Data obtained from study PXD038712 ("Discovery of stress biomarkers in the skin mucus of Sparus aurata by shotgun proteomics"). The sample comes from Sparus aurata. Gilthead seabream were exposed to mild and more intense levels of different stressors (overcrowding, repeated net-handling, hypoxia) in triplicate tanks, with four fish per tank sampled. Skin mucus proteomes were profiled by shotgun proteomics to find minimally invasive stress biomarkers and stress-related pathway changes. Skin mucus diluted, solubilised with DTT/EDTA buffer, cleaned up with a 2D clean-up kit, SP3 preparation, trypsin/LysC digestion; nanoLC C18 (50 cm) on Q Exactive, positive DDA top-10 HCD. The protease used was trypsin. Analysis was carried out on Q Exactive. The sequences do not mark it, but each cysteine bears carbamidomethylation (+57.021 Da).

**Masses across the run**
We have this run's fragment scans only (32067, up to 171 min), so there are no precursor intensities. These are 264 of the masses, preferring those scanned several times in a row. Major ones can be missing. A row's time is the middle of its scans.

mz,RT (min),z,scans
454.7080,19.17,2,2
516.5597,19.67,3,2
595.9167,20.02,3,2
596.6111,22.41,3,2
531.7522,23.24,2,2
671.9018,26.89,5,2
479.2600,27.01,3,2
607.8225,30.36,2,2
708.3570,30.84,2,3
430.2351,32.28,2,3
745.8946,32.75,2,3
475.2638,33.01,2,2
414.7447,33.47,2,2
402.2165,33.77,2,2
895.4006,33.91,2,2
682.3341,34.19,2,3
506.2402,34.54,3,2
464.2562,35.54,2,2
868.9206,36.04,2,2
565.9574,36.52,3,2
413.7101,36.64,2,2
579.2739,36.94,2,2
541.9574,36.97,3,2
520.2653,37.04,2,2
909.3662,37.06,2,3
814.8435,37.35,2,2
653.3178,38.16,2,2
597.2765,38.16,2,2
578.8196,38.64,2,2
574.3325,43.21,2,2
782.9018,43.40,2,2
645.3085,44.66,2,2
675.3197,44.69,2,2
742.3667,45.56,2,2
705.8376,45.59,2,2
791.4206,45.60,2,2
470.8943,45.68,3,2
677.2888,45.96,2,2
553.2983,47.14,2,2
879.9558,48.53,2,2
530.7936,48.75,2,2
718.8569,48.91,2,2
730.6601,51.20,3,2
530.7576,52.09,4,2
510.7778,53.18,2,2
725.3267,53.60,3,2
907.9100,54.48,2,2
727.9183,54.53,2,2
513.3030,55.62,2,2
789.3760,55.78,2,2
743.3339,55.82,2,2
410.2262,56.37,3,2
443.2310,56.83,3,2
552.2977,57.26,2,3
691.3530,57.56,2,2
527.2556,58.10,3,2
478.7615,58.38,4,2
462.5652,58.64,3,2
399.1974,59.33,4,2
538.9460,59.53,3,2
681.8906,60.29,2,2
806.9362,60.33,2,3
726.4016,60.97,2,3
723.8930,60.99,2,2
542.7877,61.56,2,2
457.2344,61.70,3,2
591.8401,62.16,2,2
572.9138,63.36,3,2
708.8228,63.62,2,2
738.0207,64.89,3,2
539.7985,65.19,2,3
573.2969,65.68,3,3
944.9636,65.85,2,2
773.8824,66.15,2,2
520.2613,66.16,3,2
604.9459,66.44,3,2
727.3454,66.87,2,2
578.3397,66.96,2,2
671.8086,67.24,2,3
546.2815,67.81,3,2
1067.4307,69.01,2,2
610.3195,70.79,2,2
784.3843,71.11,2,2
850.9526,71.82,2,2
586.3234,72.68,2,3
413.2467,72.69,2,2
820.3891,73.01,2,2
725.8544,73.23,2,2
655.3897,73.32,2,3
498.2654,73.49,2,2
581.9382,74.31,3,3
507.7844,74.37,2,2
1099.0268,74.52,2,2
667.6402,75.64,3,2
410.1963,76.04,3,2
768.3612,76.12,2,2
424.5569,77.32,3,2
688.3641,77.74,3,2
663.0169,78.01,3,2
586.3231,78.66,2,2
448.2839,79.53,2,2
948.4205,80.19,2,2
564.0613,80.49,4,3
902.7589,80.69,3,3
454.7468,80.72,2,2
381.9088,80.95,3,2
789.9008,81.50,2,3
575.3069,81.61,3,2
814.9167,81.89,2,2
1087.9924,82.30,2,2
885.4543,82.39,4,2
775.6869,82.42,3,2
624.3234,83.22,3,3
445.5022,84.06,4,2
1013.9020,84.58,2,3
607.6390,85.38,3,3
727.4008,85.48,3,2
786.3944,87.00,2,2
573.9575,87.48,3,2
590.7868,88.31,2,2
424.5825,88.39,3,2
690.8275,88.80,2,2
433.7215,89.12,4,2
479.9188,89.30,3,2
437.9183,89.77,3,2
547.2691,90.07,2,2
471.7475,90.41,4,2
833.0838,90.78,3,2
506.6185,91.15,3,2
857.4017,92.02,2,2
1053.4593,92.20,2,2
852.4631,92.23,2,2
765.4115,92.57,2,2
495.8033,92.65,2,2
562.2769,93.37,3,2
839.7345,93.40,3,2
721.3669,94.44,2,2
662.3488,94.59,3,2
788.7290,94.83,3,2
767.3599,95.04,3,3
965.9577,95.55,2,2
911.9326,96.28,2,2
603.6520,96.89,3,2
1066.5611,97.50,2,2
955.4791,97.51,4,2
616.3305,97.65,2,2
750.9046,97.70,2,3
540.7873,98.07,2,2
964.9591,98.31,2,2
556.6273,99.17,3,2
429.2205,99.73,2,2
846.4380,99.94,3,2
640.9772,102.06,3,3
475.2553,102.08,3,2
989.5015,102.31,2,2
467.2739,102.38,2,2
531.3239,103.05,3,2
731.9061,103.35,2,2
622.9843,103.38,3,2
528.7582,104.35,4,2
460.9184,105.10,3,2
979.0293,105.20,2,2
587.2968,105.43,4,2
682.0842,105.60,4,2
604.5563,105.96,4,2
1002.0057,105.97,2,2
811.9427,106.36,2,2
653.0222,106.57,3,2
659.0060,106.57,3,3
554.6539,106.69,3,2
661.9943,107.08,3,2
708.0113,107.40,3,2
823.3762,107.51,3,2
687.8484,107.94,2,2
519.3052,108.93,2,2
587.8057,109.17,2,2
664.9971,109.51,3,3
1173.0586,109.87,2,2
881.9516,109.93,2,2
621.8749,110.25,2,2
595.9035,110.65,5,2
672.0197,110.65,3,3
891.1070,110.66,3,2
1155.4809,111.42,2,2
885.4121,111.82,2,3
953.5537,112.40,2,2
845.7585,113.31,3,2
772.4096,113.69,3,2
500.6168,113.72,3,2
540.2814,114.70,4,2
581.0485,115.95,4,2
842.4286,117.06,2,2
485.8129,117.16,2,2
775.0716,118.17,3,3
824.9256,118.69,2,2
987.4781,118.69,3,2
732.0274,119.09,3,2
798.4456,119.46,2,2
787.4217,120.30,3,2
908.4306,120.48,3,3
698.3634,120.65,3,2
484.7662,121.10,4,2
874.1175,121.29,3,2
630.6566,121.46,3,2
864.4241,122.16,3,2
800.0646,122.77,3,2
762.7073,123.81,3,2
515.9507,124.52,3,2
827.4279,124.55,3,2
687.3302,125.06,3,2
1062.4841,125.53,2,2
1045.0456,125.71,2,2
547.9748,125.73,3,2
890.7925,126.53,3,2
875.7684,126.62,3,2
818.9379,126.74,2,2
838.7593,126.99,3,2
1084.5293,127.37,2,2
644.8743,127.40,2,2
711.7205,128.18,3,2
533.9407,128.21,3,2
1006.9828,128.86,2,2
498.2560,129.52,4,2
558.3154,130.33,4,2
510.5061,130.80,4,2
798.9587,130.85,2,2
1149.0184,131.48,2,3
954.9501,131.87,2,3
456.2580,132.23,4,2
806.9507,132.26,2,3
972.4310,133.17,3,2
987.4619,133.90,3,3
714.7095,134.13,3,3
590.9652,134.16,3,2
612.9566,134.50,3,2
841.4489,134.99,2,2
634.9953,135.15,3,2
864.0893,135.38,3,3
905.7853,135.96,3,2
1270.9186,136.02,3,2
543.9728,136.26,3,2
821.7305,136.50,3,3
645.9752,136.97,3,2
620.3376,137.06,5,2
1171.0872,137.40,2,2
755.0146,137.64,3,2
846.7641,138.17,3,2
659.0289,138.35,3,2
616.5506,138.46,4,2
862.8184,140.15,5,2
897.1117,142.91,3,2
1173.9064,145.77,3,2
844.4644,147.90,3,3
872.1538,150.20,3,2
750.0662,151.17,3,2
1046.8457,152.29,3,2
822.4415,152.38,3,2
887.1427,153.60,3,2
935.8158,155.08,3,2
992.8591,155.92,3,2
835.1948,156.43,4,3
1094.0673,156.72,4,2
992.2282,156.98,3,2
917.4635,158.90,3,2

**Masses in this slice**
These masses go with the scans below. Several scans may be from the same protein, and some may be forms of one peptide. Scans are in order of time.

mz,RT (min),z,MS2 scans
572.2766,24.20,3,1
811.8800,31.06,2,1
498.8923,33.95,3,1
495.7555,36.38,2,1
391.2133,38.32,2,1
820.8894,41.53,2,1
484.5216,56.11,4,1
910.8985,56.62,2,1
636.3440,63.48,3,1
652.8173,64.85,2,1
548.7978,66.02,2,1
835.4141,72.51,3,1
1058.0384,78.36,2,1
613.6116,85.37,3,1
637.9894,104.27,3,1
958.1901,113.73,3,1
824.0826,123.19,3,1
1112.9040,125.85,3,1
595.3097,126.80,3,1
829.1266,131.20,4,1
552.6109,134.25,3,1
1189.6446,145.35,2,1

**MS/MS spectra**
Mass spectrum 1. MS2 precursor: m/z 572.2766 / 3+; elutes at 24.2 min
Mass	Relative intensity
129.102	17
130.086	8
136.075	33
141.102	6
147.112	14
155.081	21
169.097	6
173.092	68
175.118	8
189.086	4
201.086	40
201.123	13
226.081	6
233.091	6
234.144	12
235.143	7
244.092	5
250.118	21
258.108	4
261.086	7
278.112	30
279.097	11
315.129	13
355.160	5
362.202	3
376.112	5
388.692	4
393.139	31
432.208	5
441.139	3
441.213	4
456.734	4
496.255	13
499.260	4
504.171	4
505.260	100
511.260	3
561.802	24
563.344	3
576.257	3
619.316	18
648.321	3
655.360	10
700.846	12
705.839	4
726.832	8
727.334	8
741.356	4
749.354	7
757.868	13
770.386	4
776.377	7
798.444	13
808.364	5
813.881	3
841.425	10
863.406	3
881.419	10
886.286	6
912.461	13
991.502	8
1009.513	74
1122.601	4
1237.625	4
Peptide call: AENYDIPAADRHQSK 0.99
Peak identities: 129.102 is y(1)-H2O+, 130.086 is y(1)-NH3+, 136.075 is Imm-Y, 141.102 is int. PA-CO, 147.112 is y(1)+, 169.097 is int. PA, 173.092 is a(2)+, 201.086 is b(2)+, 226.081 is int. EN-H2O, 234.144 is y(2)+, 244.092 is int. EN, 250.118 is int. NY-CO, 258.108 is int. AAD, 278.112 is int. NY, 279.097 is int. YD, 315.129 is b(3)+, 355.160 is int. PAAD, 362.202 is y(3)+, 393.139 is int. NYD, 456.734 is y(8)++, 496.255 is y(9)-H2O++, 499.260 is y(4)+, 505.260 is y(9)++, 511.260 is int. PAADR, 561.802 is y(10)++, 619.316 is y(11)++, 648.321 is int. PAADRH, 655.360 is y(5)+, 700.846 is y(12)++, 749.354 is y(13)-NH3++, 757.868 is y(13)++, 770.386 is y(6)+, 813.881 is y(14)-NH3++, 841.425 is y(7)+, 912.461 is y(8)+, 991.502 is y(9)-H2O+, 1009.513 is y(9)+, 1122.601 is y(10)+, 1237.625 is y(11)+

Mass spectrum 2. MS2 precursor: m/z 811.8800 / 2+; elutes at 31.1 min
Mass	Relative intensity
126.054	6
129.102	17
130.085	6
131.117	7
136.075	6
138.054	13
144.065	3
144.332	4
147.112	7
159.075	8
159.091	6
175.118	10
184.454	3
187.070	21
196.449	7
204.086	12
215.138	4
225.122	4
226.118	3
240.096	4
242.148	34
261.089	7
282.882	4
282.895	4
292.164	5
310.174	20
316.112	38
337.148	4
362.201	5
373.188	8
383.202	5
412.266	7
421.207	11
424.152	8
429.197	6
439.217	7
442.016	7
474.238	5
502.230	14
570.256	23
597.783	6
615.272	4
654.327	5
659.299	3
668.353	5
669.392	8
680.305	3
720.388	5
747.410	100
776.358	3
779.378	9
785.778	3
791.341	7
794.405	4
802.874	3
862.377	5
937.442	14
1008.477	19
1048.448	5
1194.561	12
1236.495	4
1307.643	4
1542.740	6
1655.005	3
Peptide call: DAELWASAHDDHKK 0.99
Peak identities: 129.102 is y(1)-H2O+, 130.085 is y(1)-NH3+, 147.112 is y(1)+, 159.075 is a(2)+, 159.091 is Imm-W, 187.070 is b(2)+, 316.112 is b(3)+, 412.266 is y(3)+, 429.197 is b(4)+, 597.783 is y(10)++, 615.272 is b(5)+, 654.327 is y(11)++, 779.378 is y(6)+, 802.874 is parent-H2O++, 937.442 is y(8)+, 1008.477 is y(9)+, 1194.561 is y(10)+, 1307.643 is y(11)+

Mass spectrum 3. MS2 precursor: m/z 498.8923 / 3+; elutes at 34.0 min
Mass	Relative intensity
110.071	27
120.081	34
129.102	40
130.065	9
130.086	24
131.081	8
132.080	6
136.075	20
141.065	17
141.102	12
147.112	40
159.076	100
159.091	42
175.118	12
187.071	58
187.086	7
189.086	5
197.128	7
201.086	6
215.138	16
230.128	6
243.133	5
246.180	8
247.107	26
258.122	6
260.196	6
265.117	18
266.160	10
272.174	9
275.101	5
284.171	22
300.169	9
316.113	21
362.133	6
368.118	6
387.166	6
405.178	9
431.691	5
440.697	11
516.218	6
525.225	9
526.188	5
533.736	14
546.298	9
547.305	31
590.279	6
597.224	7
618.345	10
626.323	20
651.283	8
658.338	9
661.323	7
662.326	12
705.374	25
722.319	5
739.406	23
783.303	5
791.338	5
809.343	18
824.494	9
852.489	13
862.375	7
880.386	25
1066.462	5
Relative to scan 2, the neutral mass is about 128.09 Da lighter. Recurring here: that scan's b(2)+, b(3)+ and y(1)+. Shifted by that mass: scan 2's y(3)+ to 284.171 (y(2)+ here), y(6)+ to 651.283 (y(5)+ here), y(8)+ to 809.343 (y(7)+ here), y(9)+ to 880.386 (y(8)+ here), y(10)+ to 1066.462 (y(9)+ here).
Peptide call: DAELWASAHDDHK 0.99
Peak identities: 110.071 is Imm-H, 129.102 is y(1)-H2O+, 130.086 is y(1)-NH3+, 147.112 is y(1)+, 159.076 is a(2)+, 159.091 is Imm-W, 187.071 is b(2)+, 201.086 is int. AE, 215.138 is int. EL-CO, 230.128 is int. WA-CO, 243.133 is int. EL, 258.122 is int. WA, 266.160 is y(2)-H2O+, 272.174 is int. LW-CO, 284.171 is y(2)+, 300.169 is int. LW, 316.113 is b(3)+, 368.118 is int. HDD, 405.178 is y(7)++, 431.691 is y(8)-H2O++, 440.697 is y(8)++, 525.225 is y(9)-NH3++, 533.736 is y(9)++, 590.279 is y(10)++, 651.283 is y(5)+, 722.319 is y(6)+, 791.338 is y(7)-H2O+, 809.343 is y(7)+, 862.375 is y(8)-H2O+, 880.386 is y(8)+, 1066.462 is y(9)+

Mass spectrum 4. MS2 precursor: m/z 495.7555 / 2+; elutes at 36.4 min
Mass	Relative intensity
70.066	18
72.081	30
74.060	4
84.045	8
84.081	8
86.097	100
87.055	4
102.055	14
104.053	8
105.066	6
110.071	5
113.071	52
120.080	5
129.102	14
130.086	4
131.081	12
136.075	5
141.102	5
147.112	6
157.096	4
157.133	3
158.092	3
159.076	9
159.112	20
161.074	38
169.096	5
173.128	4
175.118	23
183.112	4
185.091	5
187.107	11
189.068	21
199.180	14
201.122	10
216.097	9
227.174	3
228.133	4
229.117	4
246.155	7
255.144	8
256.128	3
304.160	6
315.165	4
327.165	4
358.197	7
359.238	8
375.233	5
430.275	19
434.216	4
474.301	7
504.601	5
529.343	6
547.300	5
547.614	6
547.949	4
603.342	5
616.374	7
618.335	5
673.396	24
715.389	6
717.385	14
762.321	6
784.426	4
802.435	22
Peptide call: GMEGSVAIAR 0.99
Peak identities: 72.081 is Imm-V, 84.045 is Imm-E-H2O, 86.097 is Imm-L/I, 102.055 is Imm-E, 104.053 is Imm-M, 158.092 is y(1)-NH3+, 159.112 is int. SV-CO, 161.074 is a(2)+, 169.096 is int. SV-H2O, 175.118 is y(1)+, 187.107 is int. SV, 189.068 is b(2)+, 246.155 is y(2)+, 315.165 is int. GSVA, 359.238 is y(3)+, 430.275 is y(4)+, 529.343 is y(5)+, 616.374 is y(6)+, 673.396 is y(7)+, 784.426 is y(8)-H2O+, 802.435 is y(8)+
Further peaks fit a co-eluting peptide: SAINEVVTR (2+), giving 159.076 is b(2)+, 375.233 is y(3)+, 474.301 is y(4)+, 603.342 is y(5)+, 717.385 is y(6)+

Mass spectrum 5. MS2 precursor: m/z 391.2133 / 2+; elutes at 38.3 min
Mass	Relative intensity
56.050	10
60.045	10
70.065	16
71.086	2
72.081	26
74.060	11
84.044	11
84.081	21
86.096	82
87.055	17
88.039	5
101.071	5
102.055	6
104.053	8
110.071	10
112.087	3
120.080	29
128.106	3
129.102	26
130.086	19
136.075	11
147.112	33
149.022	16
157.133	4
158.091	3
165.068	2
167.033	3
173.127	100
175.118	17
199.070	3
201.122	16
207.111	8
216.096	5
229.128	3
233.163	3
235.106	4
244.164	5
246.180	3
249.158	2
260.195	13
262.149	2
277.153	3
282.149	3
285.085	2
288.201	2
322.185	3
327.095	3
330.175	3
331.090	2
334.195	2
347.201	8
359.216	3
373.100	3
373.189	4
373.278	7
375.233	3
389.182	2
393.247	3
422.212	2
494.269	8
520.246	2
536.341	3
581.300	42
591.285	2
Peptide call: SLSFTAR 0.95
Peak identities: 60.045 is a(1)+, 74.060 is Imm-T, 86.096 is Imm-L/I, 112.087 is Imm-R-NH3, 120.080 is Imm-F, 158.091 is y(1)-NH3+, 173.127 is a(2)+, 175.118 is y(1)+, 201.122 is b(2)+, 207.111 is int. SF-CO, 229.128 is y(2)-NH3+, 235.106 is int. SF, 282.149 is y(5)-H2O++, 330.175 is y(3)-NH3+, 347.201 is y(3)+, 494.269 is y(4)+, 581.300 is y(5)+

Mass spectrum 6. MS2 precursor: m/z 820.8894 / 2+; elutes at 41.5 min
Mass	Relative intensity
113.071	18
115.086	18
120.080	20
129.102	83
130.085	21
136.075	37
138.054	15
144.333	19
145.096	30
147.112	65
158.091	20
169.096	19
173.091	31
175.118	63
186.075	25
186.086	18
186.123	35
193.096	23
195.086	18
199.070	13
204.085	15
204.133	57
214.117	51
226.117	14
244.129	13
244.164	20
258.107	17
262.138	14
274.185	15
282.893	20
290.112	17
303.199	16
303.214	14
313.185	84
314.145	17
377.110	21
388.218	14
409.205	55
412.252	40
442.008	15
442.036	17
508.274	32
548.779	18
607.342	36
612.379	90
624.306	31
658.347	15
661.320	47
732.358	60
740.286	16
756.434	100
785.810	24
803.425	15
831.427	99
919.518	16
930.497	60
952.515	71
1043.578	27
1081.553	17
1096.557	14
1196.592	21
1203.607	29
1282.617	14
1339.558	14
Peptide call: GYSECIVVAGGEDRK as its M+1 isotope 0.99
Peak identities: 129.102 is y(1)-H2O+, 130.085 is y(1)-NH3+, 136.075 is Imm-Y, 147.112 is y(1)+, 186.086 is int. AGG, 193.096 is a(2)+, 290.112 is b(3)-H2O+, 303.214 is y(2)+, 377.110 is int. SEC, 661.320 is y(6)+, 732.358 is y(7)+, 831.427 is y(8)+, 930.497 is y(9)+, 1043.578 is y(10)+, 1203.607 is y(11)+

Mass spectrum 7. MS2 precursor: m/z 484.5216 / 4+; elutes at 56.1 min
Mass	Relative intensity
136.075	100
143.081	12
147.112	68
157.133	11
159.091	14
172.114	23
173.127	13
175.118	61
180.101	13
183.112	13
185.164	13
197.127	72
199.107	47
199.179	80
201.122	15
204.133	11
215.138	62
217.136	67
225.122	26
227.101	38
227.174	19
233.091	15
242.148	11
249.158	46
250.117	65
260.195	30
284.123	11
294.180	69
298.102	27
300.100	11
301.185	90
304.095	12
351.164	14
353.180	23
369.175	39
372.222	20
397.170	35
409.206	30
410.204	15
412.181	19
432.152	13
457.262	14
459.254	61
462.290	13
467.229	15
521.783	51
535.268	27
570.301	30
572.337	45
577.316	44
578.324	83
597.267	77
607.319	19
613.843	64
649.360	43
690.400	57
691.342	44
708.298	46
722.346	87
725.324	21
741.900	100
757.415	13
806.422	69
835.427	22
Peptide call: LIPEGGAAALERPEEVKR 0.99
Peak identities: 175.118 is y(1)+, 199.179 is a(2)+, 227.174 is b(2)+, 284.123 is int. PEG, 412.181 is int. PEGGA, 457.262 is y(7)++, 521.783 is y(8)++, 570.301 is y(16)+++, 578.324 is y(9)++, 613.843 is y(10)++, 649.360 is y(11)++, 741.900 is y(14)++, 757.415 is y(6)+, 806.422 is y(15)++

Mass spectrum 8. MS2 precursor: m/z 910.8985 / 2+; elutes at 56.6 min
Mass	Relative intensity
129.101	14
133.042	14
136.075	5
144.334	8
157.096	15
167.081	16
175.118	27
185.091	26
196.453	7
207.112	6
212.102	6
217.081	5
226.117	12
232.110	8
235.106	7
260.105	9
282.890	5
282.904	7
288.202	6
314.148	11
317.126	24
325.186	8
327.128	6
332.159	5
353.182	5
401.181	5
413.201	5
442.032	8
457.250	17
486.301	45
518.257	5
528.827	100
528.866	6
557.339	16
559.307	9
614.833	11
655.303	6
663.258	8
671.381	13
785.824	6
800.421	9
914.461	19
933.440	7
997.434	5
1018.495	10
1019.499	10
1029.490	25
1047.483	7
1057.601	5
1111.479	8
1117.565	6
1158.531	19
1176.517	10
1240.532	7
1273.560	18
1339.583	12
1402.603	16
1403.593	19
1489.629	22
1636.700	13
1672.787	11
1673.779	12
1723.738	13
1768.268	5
Peptide call: PSFSEDEDNENAPTIR 0.99
Peak identities: 157.096 is a(2)+, 167.081 is b(2)-H2O+, 175.118 is y(1)+, 185.091 is b(2)+, 207.112 is int. SF-CO, 217.081 is int. SE, 235.106 is int. SF, 288.202 is y(2)+, 314.148 is b(3)-H2O+, 332.159 is b(3)+, 401.181 is b(4)-H2O+, 486.301 is y(4)+, 557.339 is y(5)+, 663.258 is b(6)+, 671.381 is y(6)+, 800.421 is y(7)+, 914.461 is y(8)+, 1029.490 is y(9)+, 1158.531 is y(10)+, 1273.560 is y(11)+, 1402.603 is y(12)+, 1489.629 is y(13)+, 1636.700 is y(14)+, 1723.738 is y(15)+

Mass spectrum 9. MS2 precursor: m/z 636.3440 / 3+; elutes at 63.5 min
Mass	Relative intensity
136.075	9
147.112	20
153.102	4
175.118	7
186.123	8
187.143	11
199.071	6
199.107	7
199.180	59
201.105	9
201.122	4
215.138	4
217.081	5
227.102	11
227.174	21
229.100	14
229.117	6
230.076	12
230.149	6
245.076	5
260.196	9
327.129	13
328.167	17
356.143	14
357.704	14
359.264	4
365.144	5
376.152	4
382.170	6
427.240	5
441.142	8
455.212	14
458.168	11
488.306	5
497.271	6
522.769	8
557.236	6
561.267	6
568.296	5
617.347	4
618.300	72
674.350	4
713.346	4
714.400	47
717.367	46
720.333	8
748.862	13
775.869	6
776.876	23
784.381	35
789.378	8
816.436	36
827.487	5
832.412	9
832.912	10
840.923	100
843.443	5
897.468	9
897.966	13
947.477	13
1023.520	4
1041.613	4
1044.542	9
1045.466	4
Peptide call: LILAANRDEFYNRPSK 0.90
Peak identities: 136.075 is Imm-Y, 147.112 is y(1)+, 199.180 is a(2)+, 227.174 is b(2)+, 713.346 is y(11)++, 748.862 is y(12)++, 775.869 is y(13)-NH3++, 784.381 is y(13)++, 832.412 is y(14)-NH3++, 832.912 is y(14)-NH3++ 13C, 840.923 is y(14)++, 897.468 is y(15)++, 897.966 is y(15)++ 13C
Further peaks fit a co-eluting peptide: GKVEM(+15.99)IDEGSEPEEVIK (3+), giving 186.123 is b(2)+, 260.196 is y(2)+, 359.264 is y(3)+, 488.306 is y(4)+, 561.267 is b(5)+, 617.347 is y(5)+, 674.350 is b(6)+, 714.400 is y(6)+, 789.378 is b(7)+, 843.443 is y(7)+

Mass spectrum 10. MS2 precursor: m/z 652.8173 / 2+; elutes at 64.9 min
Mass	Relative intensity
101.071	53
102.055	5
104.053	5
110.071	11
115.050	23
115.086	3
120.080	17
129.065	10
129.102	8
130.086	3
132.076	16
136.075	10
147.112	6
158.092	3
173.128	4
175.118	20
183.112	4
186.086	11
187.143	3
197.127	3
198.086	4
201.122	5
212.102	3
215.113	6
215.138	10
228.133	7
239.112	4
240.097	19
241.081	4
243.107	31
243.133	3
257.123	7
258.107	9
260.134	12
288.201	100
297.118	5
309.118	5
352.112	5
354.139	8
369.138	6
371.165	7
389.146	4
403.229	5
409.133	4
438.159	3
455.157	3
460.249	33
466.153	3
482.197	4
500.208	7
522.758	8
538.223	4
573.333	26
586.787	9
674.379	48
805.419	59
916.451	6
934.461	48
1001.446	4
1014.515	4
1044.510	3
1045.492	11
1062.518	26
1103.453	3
Peptide call: GGQQEMTLGDLR 0.99
Peak identities: 101.071 is Imm-Q, 102.055 is Imm-E, 104.053 is Imm-M, 115.050 is b(2)+, 158.092 is y(1)-NH3+, 175.118 is y(1)+, 186.086 is int. GQ, 187.143 is int. TL-CO, 197.127 is int. TL-H2O, 215.113 is a(3)+, 215.138 is int. TL, 240.097 is int. QE-H2O, 243.107 is b(3)+, 257.123 is int. QQ, 258.107 is int. QE, 288.201 is y(2)+, 354.139 is b(4)-NH3+, 371.165 is b(4)+, 389.146 is int. QEM, 403.229 is y(3)+, 460.249 is y(4)+, 482.197 is b(5)-H2O+, 500.208 is b(5)+, 522.758 is y(9)-H2O++, 573.333 is y(5)+, 586.787 is y(10)-H2O++, 674.379 is y(6)+, 805.419 is y(7)+, 916.451 is y(8)-H2O+, 934.461 is y(8)+, 1044.510 is y(9)-H2O+, 1045.492 is y(9)-NH3+, 1062.518 is y(9)+

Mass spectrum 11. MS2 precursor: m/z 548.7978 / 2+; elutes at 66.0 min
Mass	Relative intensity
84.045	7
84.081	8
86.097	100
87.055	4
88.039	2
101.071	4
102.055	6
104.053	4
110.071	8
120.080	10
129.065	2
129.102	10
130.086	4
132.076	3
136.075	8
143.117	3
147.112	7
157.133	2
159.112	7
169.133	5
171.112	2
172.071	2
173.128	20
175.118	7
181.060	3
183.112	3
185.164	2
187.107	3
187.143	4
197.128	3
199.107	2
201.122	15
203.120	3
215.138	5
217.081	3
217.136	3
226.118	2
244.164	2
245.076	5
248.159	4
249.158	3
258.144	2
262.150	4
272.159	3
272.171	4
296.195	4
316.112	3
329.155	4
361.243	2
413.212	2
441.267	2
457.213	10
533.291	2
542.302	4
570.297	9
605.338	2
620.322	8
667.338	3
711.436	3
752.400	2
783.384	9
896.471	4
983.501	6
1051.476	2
Peptide call: ISLYSGDITK 0.99
Peak identities: 84.081 is Imm-K-NH3, 86.097 is Imm-L/I, 88.039 is Imm-D, 129.102 is y(1)-H2O+, 130.086 is y(1)-NH3+, 136.075 is Imm-Y, 147.112 is y(1)+, 173.128 is a(2)+, 183.112 is b(2)-H2O+, 187.143 is int. IT-CO, 197.128 is int. IT-H2O, 201.122 is b(2)+, 215.138 is int. IT, 248.159 is y(2)+, 258.144 is y(5)-H2O++, 296.195 is b(3)-H2O+, 361.243 is y(3)+, 533.291 is y(5)+, 620.322 is y(6)+, 783.384 is y(7)+, 896.471 is y(8)+, 983.501 is y(9)+

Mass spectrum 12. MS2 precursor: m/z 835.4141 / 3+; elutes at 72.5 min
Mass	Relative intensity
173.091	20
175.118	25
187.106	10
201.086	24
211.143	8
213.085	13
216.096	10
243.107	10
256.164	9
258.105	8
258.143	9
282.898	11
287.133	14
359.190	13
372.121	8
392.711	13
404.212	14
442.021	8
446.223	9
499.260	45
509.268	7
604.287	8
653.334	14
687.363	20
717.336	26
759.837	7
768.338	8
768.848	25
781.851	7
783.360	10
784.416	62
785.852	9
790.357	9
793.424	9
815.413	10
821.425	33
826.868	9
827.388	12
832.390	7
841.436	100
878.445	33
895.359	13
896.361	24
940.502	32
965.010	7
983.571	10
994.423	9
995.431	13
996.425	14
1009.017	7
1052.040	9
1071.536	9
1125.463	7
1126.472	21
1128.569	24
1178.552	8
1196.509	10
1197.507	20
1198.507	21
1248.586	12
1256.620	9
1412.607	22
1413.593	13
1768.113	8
Peptide call: GLRGDPGPAGPSGEQGMVGPP(+15.99)GLAGEK 0.90
Peak identities: 213.085 is int. DP, 258.105 is int. EQ, 258.143 is y(2)-H2O+, 392.711 is y(8)++, 404.212 is y(4)+, 499.260 is b(5)+, 509.268 is int. PP(+15.99)GLAG, 653.334 is b(7)+, 687.363 is y(7)+, 717.336 is b(16)++, 784.416 is y(8)+, 793.424 is a(9)+, 821.425 is b(9)+, 832.390 is b(18)++, 841.436 is y(9)+, 878.445 is b(10)+, 940.502 is y(10)+, 1071.536 is y(11)+, 1128.569 is y(12)+, 1248.586 is b(14)+, 1256.620 is y(13)+

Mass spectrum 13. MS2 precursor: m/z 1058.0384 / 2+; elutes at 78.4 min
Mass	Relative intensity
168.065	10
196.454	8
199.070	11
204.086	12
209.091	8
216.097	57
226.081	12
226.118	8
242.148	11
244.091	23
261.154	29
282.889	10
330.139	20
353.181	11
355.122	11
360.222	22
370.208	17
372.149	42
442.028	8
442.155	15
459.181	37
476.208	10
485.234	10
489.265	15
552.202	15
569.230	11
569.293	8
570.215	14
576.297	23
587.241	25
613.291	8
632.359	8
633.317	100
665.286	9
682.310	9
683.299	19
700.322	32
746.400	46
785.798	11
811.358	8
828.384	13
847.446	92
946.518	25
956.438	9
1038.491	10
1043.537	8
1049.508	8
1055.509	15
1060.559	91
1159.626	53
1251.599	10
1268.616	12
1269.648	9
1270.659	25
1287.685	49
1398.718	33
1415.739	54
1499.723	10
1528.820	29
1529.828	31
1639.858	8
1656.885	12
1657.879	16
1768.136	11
Peptide call: no confident match

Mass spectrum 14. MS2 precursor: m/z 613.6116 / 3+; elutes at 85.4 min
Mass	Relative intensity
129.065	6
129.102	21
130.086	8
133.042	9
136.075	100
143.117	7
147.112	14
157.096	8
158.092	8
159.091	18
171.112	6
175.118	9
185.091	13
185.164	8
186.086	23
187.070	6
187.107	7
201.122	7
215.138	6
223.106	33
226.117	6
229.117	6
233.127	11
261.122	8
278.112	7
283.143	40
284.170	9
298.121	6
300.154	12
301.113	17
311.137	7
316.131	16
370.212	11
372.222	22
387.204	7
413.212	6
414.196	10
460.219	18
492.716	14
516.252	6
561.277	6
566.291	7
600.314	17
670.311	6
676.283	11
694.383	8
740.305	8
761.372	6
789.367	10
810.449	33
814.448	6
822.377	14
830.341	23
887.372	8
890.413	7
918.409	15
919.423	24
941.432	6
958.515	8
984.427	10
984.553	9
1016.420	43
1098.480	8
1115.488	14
Peptide call: FYNADLVWCQEEHK 0.99
Peak identities: 129.102 is y(1)-H2O+, 130.086 is y(1)-NH3+, 133.042 is Imm-C(cam), 136.075 is Imm-Y, 147.112 is y(1)+, 159.091 is Imm-W, 283.143 is a(2)+, 284.170 is y(2)+, 300.154 is int. ADL, 301.113 is int. NAD, 311.137 is b(2)+, 413.212 is y(3)+, 414.196 is int. NADL, 670.311 is y(5)+, 830.341 is y(6)+, 1016.420 is y(7)+, 1115.488 is y(8)+

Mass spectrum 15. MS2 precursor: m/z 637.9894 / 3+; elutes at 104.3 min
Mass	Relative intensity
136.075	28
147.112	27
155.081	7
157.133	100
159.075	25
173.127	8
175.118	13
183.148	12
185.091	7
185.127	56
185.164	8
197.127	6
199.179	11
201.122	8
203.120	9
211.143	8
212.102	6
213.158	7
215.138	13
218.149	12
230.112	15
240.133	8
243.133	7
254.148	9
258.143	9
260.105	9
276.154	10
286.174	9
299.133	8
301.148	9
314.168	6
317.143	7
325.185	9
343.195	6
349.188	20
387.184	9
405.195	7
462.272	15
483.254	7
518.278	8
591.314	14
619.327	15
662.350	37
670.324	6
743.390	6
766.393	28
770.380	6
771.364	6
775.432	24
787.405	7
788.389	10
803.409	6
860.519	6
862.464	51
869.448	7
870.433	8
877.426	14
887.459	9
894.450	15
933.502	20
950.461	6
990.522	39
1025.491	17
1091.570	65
Peptide call: QKFETPGVMQFTLEEK 0.99
Peak identities: 147.112 is y(1)+, 240.133 is b(2)-NH3+, 254.148 is int. PGV, 258.143 is y(2)-H2O+, 276.154 is y(2)+, 387.184 is y(3)-H2O+, 405.195 is y(3)+, 518.278 is y(4)+, 619.327 is y(5)+, 766.393 is y(6)+, 770.380 is b(7)-H2O+, 771.364 is b(7)-NH3+, 788.389 is b(7)+, 869.448 is b(8)-H2O+, 870.433 is b(8)-NH3+, 877.426 is y(7)-NH3+, 887.459 is b(8)+, 894.450 is y(7)+, 1025.491 is y(8)+
Further peaks fit a co-eluting peptide: AITGASLAEIMAK (2+), giving 185.127 is b(2)+, 218.149 is y(2)+, 286.174 is b(3)+, 343.195 is b(4)+, 349.188 is y(3)+, 462.272 is y(4)+, 591.314 is y(5)+, 662.350 is y(6)+, 775.432 is y(7)+, 862.464 is y(8)+, 933.502 is y(9)+, 990.522 is y(10)+, 1091.570 is y(11)+

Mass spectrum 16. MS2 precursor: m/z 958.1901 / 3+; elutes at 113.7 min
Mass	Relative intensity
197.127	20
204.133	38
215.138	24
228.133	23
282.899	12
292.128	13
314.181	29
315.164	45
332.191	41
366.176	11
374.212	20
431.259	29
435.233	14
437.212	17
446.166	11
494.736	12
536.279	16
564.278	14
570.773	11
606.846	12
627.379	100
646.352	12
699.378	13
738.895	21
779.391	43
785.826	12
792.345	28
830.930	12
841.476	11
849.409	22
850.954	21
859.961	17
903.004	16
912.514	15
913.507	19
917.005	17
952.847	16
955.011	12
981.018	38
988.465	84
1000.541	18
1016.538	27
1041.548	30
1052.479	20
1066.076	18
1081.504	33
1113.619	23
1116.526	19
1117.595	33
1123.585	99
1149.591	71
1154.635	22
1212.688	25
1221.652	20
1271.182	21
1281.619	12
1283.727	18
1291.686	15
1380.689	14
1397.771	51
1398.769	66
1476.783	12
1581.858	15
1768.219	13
Peptide call: VTDRNITLSLVANPSHLEAVDPVVQGK 0.99
Peak identities: 197.127 is int. PV, 204.133 is y(2)+, 215.138 is int. IT, 228.133 is int. NI, 314.181 is y(3)-H2O+, 315.164 is y(3)-NH3+, 332.191 is y(3)+, 431.259 is y(4)+, 435.233 is int. PSHL, 564.278 is int. PSHLE, 606.846 is b(11)++, 627.379 is y(6)+, 646.352 is y(12)++, 699.378 is b(6)+, 830.930 is y(16)++, 841.476 is y(8)+, 850.954 is b(16)-H2O++, 859.961 is b(16)++, 912.514 is y(9)+, 913.507 is b(8)+, 981.018 is b(18)++, 1000.541 is b(9)+, 1016.538 is b(19)++, 1041.548 is y(10)+, 1066.076 is b(20)++, 1113.619 is b(10)+, 1123.585 is b(21)++, 1154.635 is y(11)+, 1212.688 is b(11)+, 1221.652 is b(23)++, 1271.182 is b(24)++, 1283.727 is b(12)+, 1291.686 is y(12)+, 1397.771 is b(13)+, 1398.769 is b(13)+ 13C, 1581.858 is b(15)+

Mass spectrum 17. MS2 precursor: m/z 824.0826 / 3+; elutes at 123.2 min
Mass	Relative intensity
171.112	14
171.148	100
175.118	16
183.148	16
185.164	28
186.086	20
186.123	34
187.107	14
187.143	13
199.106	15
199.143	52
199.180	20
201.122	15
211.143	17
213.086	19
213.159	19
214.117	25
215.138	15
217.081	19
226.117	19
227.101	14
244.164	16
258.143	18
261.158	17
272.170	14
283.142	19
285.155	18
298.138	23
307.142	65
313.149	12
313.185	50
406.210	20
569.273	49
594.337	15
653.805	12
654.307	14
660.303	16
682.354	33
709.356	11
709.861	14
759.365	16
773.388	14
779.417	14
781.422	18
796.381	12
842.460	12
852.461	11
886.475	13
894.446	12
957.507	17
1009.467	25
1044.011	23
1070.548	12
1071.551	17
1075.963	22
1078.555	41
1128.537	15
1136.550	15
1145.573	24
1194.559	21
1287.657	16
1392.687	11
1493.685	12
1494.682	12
Peptide call: VVNAPIFHVNADDPEAVIYVCK 0.99
Peak identities: 171.148 is a(2)+, 199.143 is b(2)+, 285.155 is int. VNA, 298.138 is int. PEA, 307.142 is y(2)+, 313.185 is b(3)+, 406.210 is y(3)+, 569.273 is y(4)+, 594.337 is int. PIFHV, 682.354 is y(5)+, 781.422 is y(6)+, 852.461 is y(7)+, 1044.011 is y(18)++, 1078.555 is y(9)+, 1136.550 is y(20)++, 1392.687 is b(13)+, 1493.685 is y(13)+, 1494.682 is y(13)+ 13C

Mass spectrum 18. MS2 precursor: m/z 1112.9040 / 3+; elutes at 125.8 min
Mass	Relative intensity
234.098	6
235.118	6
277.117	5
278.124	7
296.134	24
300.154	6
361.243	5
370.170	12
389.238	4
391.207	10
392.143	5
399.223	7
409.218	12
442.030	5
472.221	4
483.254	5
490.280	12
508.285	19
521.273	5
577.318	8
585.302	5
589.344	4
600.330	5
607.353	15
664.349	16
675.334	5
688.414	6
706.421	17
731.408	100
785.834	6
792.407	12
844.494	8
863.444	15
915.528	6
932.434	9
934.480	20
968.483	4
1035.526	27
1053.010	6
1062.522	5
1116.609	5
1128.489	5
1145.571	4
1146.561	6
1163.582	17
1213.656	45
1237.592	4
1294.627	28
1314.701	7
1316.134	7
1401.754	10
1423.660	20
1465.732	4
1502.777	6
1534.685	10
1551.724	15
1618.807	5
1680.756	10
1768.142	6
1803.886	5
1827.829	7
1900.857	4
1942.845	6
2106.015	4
Peptide call: GHTLVVVPHLTESYGQ(+0.98)DTSTPSNAIPLCTLK 0.65; else GHTLVVVPHLTESYGQDTSTPSNAIPLCTLK as its M+1 isotope 0.25
Peak identities (top candidate): 235.118 is int. PH, 278.124 is b(3)-H2O+, 296.134 is b(3)+, 361.243 is y(3)+, 370.170 is int. PSNA, 391.207 is b(4)-H2O+, 409.218 is b(4)+, 472.221 is int. PLCT, 483.254 is int. PSNAI, 490.280 is b(5)-H2O+, 508.285 is b(5)+, 521.273 is y(4)+, 585.302 is int. PLCTL, 589.344 is b(6)-H2O+, 607.353 is b(6)+, 688.414 is b(7)-H2O+, 706.421 is b(7)+, 731.408 is y(6)+, 844.494 is y(7)+, 915.528 is y(8)+, 1062.522 is b(20)++, 1116.609 is y(10)+, 1213.656 is y(11)+, 1294.627 is b(25)-H2O++, 1314.701 is y(12)+, 1316.134 is y(24)++, 1502.777 is y(14)+, 1803.886 is y(17)+, 2106.015 is b(20)-H2O+

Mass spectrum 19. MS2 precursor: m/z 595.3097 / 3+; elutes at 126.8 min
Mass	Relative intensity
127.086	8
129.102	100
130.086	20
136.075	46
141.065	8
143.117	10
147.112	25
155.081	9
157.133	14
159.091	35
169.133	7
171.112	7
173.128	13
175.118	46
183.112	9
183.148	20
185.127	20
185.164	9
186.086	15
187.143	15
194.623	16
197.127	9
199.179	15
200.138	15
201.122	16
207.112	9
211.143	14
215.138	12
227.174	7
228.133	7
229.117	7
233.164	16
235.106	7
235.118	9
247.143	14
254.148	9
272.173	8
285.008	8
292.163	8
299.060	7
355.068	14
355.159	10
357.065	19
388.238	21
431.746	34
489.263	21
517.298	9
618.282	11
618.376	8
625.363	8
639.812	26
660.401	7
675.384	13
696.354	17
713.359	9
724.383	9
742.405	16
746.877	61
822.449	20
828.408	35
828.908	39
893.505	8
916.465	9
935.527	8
Peptide call: KYTLWDDFLVDGRR 0.99
Peak identities: 136.075 is Imm-Y, 159.091 is Imm-W, 175.118 is y(1)+, 194.623 is y(3)++, 292.163 is b(2)+, 388.238 is y(3)+, 431.746 is y(7)++, 489.263 is y(8)++, 639.812 is y(10)++, 696.354 is y(11)++, 746.877 is y(12)++, 828.408 is y(13)++, 828.908 is y(13)++ 13C

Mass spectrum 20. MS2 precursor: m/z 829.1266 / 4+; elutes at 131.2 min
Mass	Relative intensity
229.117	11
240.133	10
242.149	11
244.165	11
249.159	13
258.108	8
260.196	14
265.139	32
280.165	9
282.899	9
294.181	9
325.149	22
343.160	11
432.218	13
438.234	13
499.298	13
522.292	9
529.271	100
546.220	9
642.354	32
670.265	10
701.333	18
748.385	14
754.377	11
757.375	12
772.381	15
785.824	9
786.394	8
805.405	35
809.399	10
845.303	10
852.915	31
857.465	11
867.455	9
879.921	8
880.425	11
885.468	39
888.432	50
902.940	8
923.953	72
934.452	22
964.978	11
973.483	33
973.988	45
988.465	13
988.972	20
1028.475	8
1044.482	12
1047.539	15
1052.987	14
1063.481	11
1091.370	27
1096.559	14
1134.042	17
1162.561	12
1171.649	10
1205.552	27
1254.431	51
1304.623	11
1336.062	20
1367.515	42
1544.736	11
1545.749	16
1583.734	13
Peptide call: DDDTNFHMDYIVAASNLRAENYDIPAADR as its M+1 isotope 0.90
Peak identities: 229.117 is int. DI, 240.133 is int. PAA, 242.149 is int. VAA, 258.108 is int. AAD, 265.139 is y(5)++, 432.218 is y(4)+, 529.271 is y(5)+, 642.354 is y(6)+, 757.375 is y(7)+, 809.399 is y(14)++, 845.303 is b(7)+, 852.915 is y(15)++, 879.921 is y(16)-NH3++, 880.425 is y(16)-NH3++ 13C, 888.432 is y(16)++, 923.953 is y(17)++, 964.978 is y(18)-NH3++, 973.483 is y(18)++, 973.988 is y(18)++ 13C, 1091.370 is b(9)+, 1254.431 is b(10)+, 1336.062 is b(23)++, 1367.515 is b(11)+

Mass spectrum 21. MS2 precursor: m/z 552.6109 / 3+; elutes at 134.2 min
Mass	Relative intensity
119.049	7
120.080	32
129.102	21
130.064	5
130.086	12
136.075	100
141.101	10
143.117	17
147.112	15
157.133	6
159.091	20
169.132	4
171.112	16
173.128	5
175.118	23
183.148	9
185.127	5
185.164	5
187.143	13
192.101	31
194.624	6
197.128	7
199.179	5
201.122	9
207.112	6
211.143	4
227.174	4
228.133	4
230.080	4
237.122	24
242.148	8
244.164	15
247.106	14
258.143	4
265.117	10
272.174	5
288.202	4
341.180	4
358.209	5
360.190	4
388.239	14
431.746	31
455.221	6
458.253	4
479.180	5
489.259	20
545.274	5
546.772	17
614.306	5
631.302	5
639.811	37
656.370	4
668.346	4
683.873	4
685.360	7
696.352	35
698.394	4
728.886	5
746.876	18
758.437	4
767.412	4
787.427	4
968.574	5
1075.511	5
Relative to scan 19, this peptide measures about 128.10 Da lighter. The peaks in common include scan 19's y(1)+, y(3)+, y(3)++, y(7)++, y(8)++, y(10)++, y(11)++ and y(12)++.
Peptide call: YTLWDDFLVDGRR 0.99
Peak identities: 120.080 is Imm-F, 136.075 is Imm-Y, 159.091 is Imm-W, 175.118 is y(1)+, 194.624 is y(3)++, 237.122 is a(2)+, 247.106 is b(2)-H2O+, 265.117 is b(2)+, 358.209 is y(6)++, 360.190 is b(3)-H2O+, 388.239 is y(3)+, 431.746 is y(7)++, 489.259 is y(8)++, 546.772 is y(9)++, 631.302 is y(10)-NH3++, 639.811 is y(10)++, 696.352 is y(11)++, 698.394 is y(6)-NH3+, 746.876 is y(12)++, 1075.511 is y(9)-NH3+

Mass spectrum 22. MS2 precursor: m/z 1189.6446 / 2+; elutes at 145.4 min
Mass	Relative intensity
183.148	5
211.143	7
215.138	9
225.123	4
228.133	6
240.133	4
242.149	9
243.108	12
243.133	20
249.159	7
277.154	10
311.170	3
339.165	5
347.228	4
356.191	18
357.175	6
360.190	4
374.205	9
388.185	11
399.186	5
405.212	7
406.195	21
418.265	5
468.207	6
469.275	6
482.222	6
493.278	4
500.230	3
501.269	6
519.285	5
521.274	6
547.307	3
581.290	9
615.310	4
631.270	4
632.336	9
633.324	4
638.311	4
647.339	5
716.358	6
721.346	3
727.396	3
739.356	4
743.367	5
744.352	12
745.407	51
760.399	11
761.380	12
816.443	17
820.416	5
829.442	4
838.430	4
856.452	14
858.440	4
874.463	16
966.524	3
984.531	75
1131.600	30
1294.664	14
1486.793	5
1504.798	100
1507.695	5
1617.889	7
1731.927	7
Peptide call: ELYLQNLPLYFPAAPTEATVK 0.90
Peak identities: 183.148 is int. LP-CO, 211.143 is int. LP, 215.138 is a(2)+, 225.123 is b(2)-H2O+, 228.133 is int. NL, 240.133 is int. PAA, 242.149 is int. LQ, 243.108 is int. QN, 243.133 is b(2)+, 249.159 is int. LY-CO, 277.154 is int. LY, 347.228 is y(3)+, 356.191 is int. LQN, 374.205 is int. PLY, 388.185 is b(3)-H2O+, 399.186 is int. APTE, 405.212 is int. YLQ, 406.195 is b(3)+, 418.265 is y(4)+, 469.275 is int. LQNL, 500.230 is int. PTEAT, 501.269 is b(4)-H2O+, 519.285 is b(4)+, 521.274 is int. PLYF, 547.307 is y(5)+, 647.339 is b(5)+, 727.396 is y(7)-H2O+, 743.367 is b(6)-H2O+, 744.352 is b(6)-NH3+, 745.407 is y(7)+, 761.380 is b(6)+, 816.443 is y(8)+, 856.452 is b(7)-H2O+, 874.463 is b(7)+, 966.524 is y(10)-H2O+, 984.531 is y(10)+, 1131.600 is y(11)+, 1294.664 is y(12)+, 1486.793 is y(14)-H2O+, 1504.798 is y(14)+, 1617.889 is y(15)+, 1731.927 is y(16)+

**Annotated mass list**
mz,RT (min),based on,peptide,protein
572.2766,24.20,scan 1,AENYDIPAADRHQSK,uba7
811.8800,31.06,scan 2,DAELWASAHDDHKK,Saxitoxin and tetrodotoxin-binding protein 1-like (A0A671UWA6)
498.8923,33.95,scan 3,DAELWASAHDDHK,Saxitoxin and tetrodotoxin-binding protein 1-like (A0A671UWA6)
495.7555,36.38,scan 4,GMEGSVAIAR,OGDH
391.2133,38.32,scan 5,SLSFTAR,uba7
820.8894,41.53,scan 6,GYSECIVVAGGEDRK as its M+1 isotope,GAN
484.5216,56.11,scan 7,LIPEGGAAALERPEEVKR,OGDH
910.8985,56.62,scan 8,PSFSEDEDNENAPTIR,uba7
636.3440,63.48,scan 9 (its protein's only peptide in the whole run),LILAANRDEFYNRPSK,TANGO2 (rests on one peptide)
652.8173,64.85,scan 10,GGQQEMTLGDLR,uba7
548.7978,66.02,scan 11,ISLYSGDITK,MACROD1
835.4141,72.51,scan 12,GLRGDPGPAGPSGEQGMVGPP(+15.99)GLAGEK,COL1A2
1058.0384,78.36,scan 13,unknown,-
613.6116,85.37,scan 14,FYNADLVWCQEEHK,OGDH
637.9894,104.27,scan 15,QKFETPGVMQFTLEEK,OGDH
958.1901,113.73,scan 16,VTDRNITLSLVANPSHLEAVDPVVQGK,OGDH
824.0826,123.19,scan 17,VVNAPIFHVNADDPEAVIYVCK,OGDH
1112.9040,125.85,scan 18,GHTLVVVPHLTESYGQ(+0.98)DTSTPSNAIPLCTLK (uncertain),uba7
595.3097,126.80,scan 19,KYTLWDDFLVDGRR,uba7
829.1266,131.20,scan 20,DDDTNFHMDYIVAASNLRAENYDIPAADR as its M+1 isotope,uba7
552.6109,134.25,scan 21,YTLWDDFLVDGRR,uba7
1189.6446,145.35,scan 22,ELYLQNLPLYFPAAPTEATVK,MACROD1

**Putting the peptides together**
- Scans 1, 5, 8, 10, 18, 19, 20 and 21: 8 peptides of E1 ubiquitin-activating enzyme (uba7, A0A671XK77). These scans cover residues 336-342, 556-586, 813-845, 912-937 and 993-1008 of its 1012 residues.
- Scans 2 and 3: 2 peptides of Saxitoxin and tetrodotoxin-binding protein 1-like (LOC115577674, A0A671UWA6). These scans cover residues 164-177 of its 226 residues.
- Scans 4, 7, 14, 15, 16 and 17: 6 peptides of 2-oxoglutarate dehydrogenase complex component E1 (OGDH, A0A671TLQ0). These scans cover residues 267-282, 392-418, 498-519, 914-931, 951-960 and 979-992 of its 1054 residues.
- Scans 11 and 22: 2 peptides of Mono-ADP ribosylhydrolase 1 (MACROD1, A0A671X1P6). These scans cover residues 189-198 and 347-367 of its 370 residues.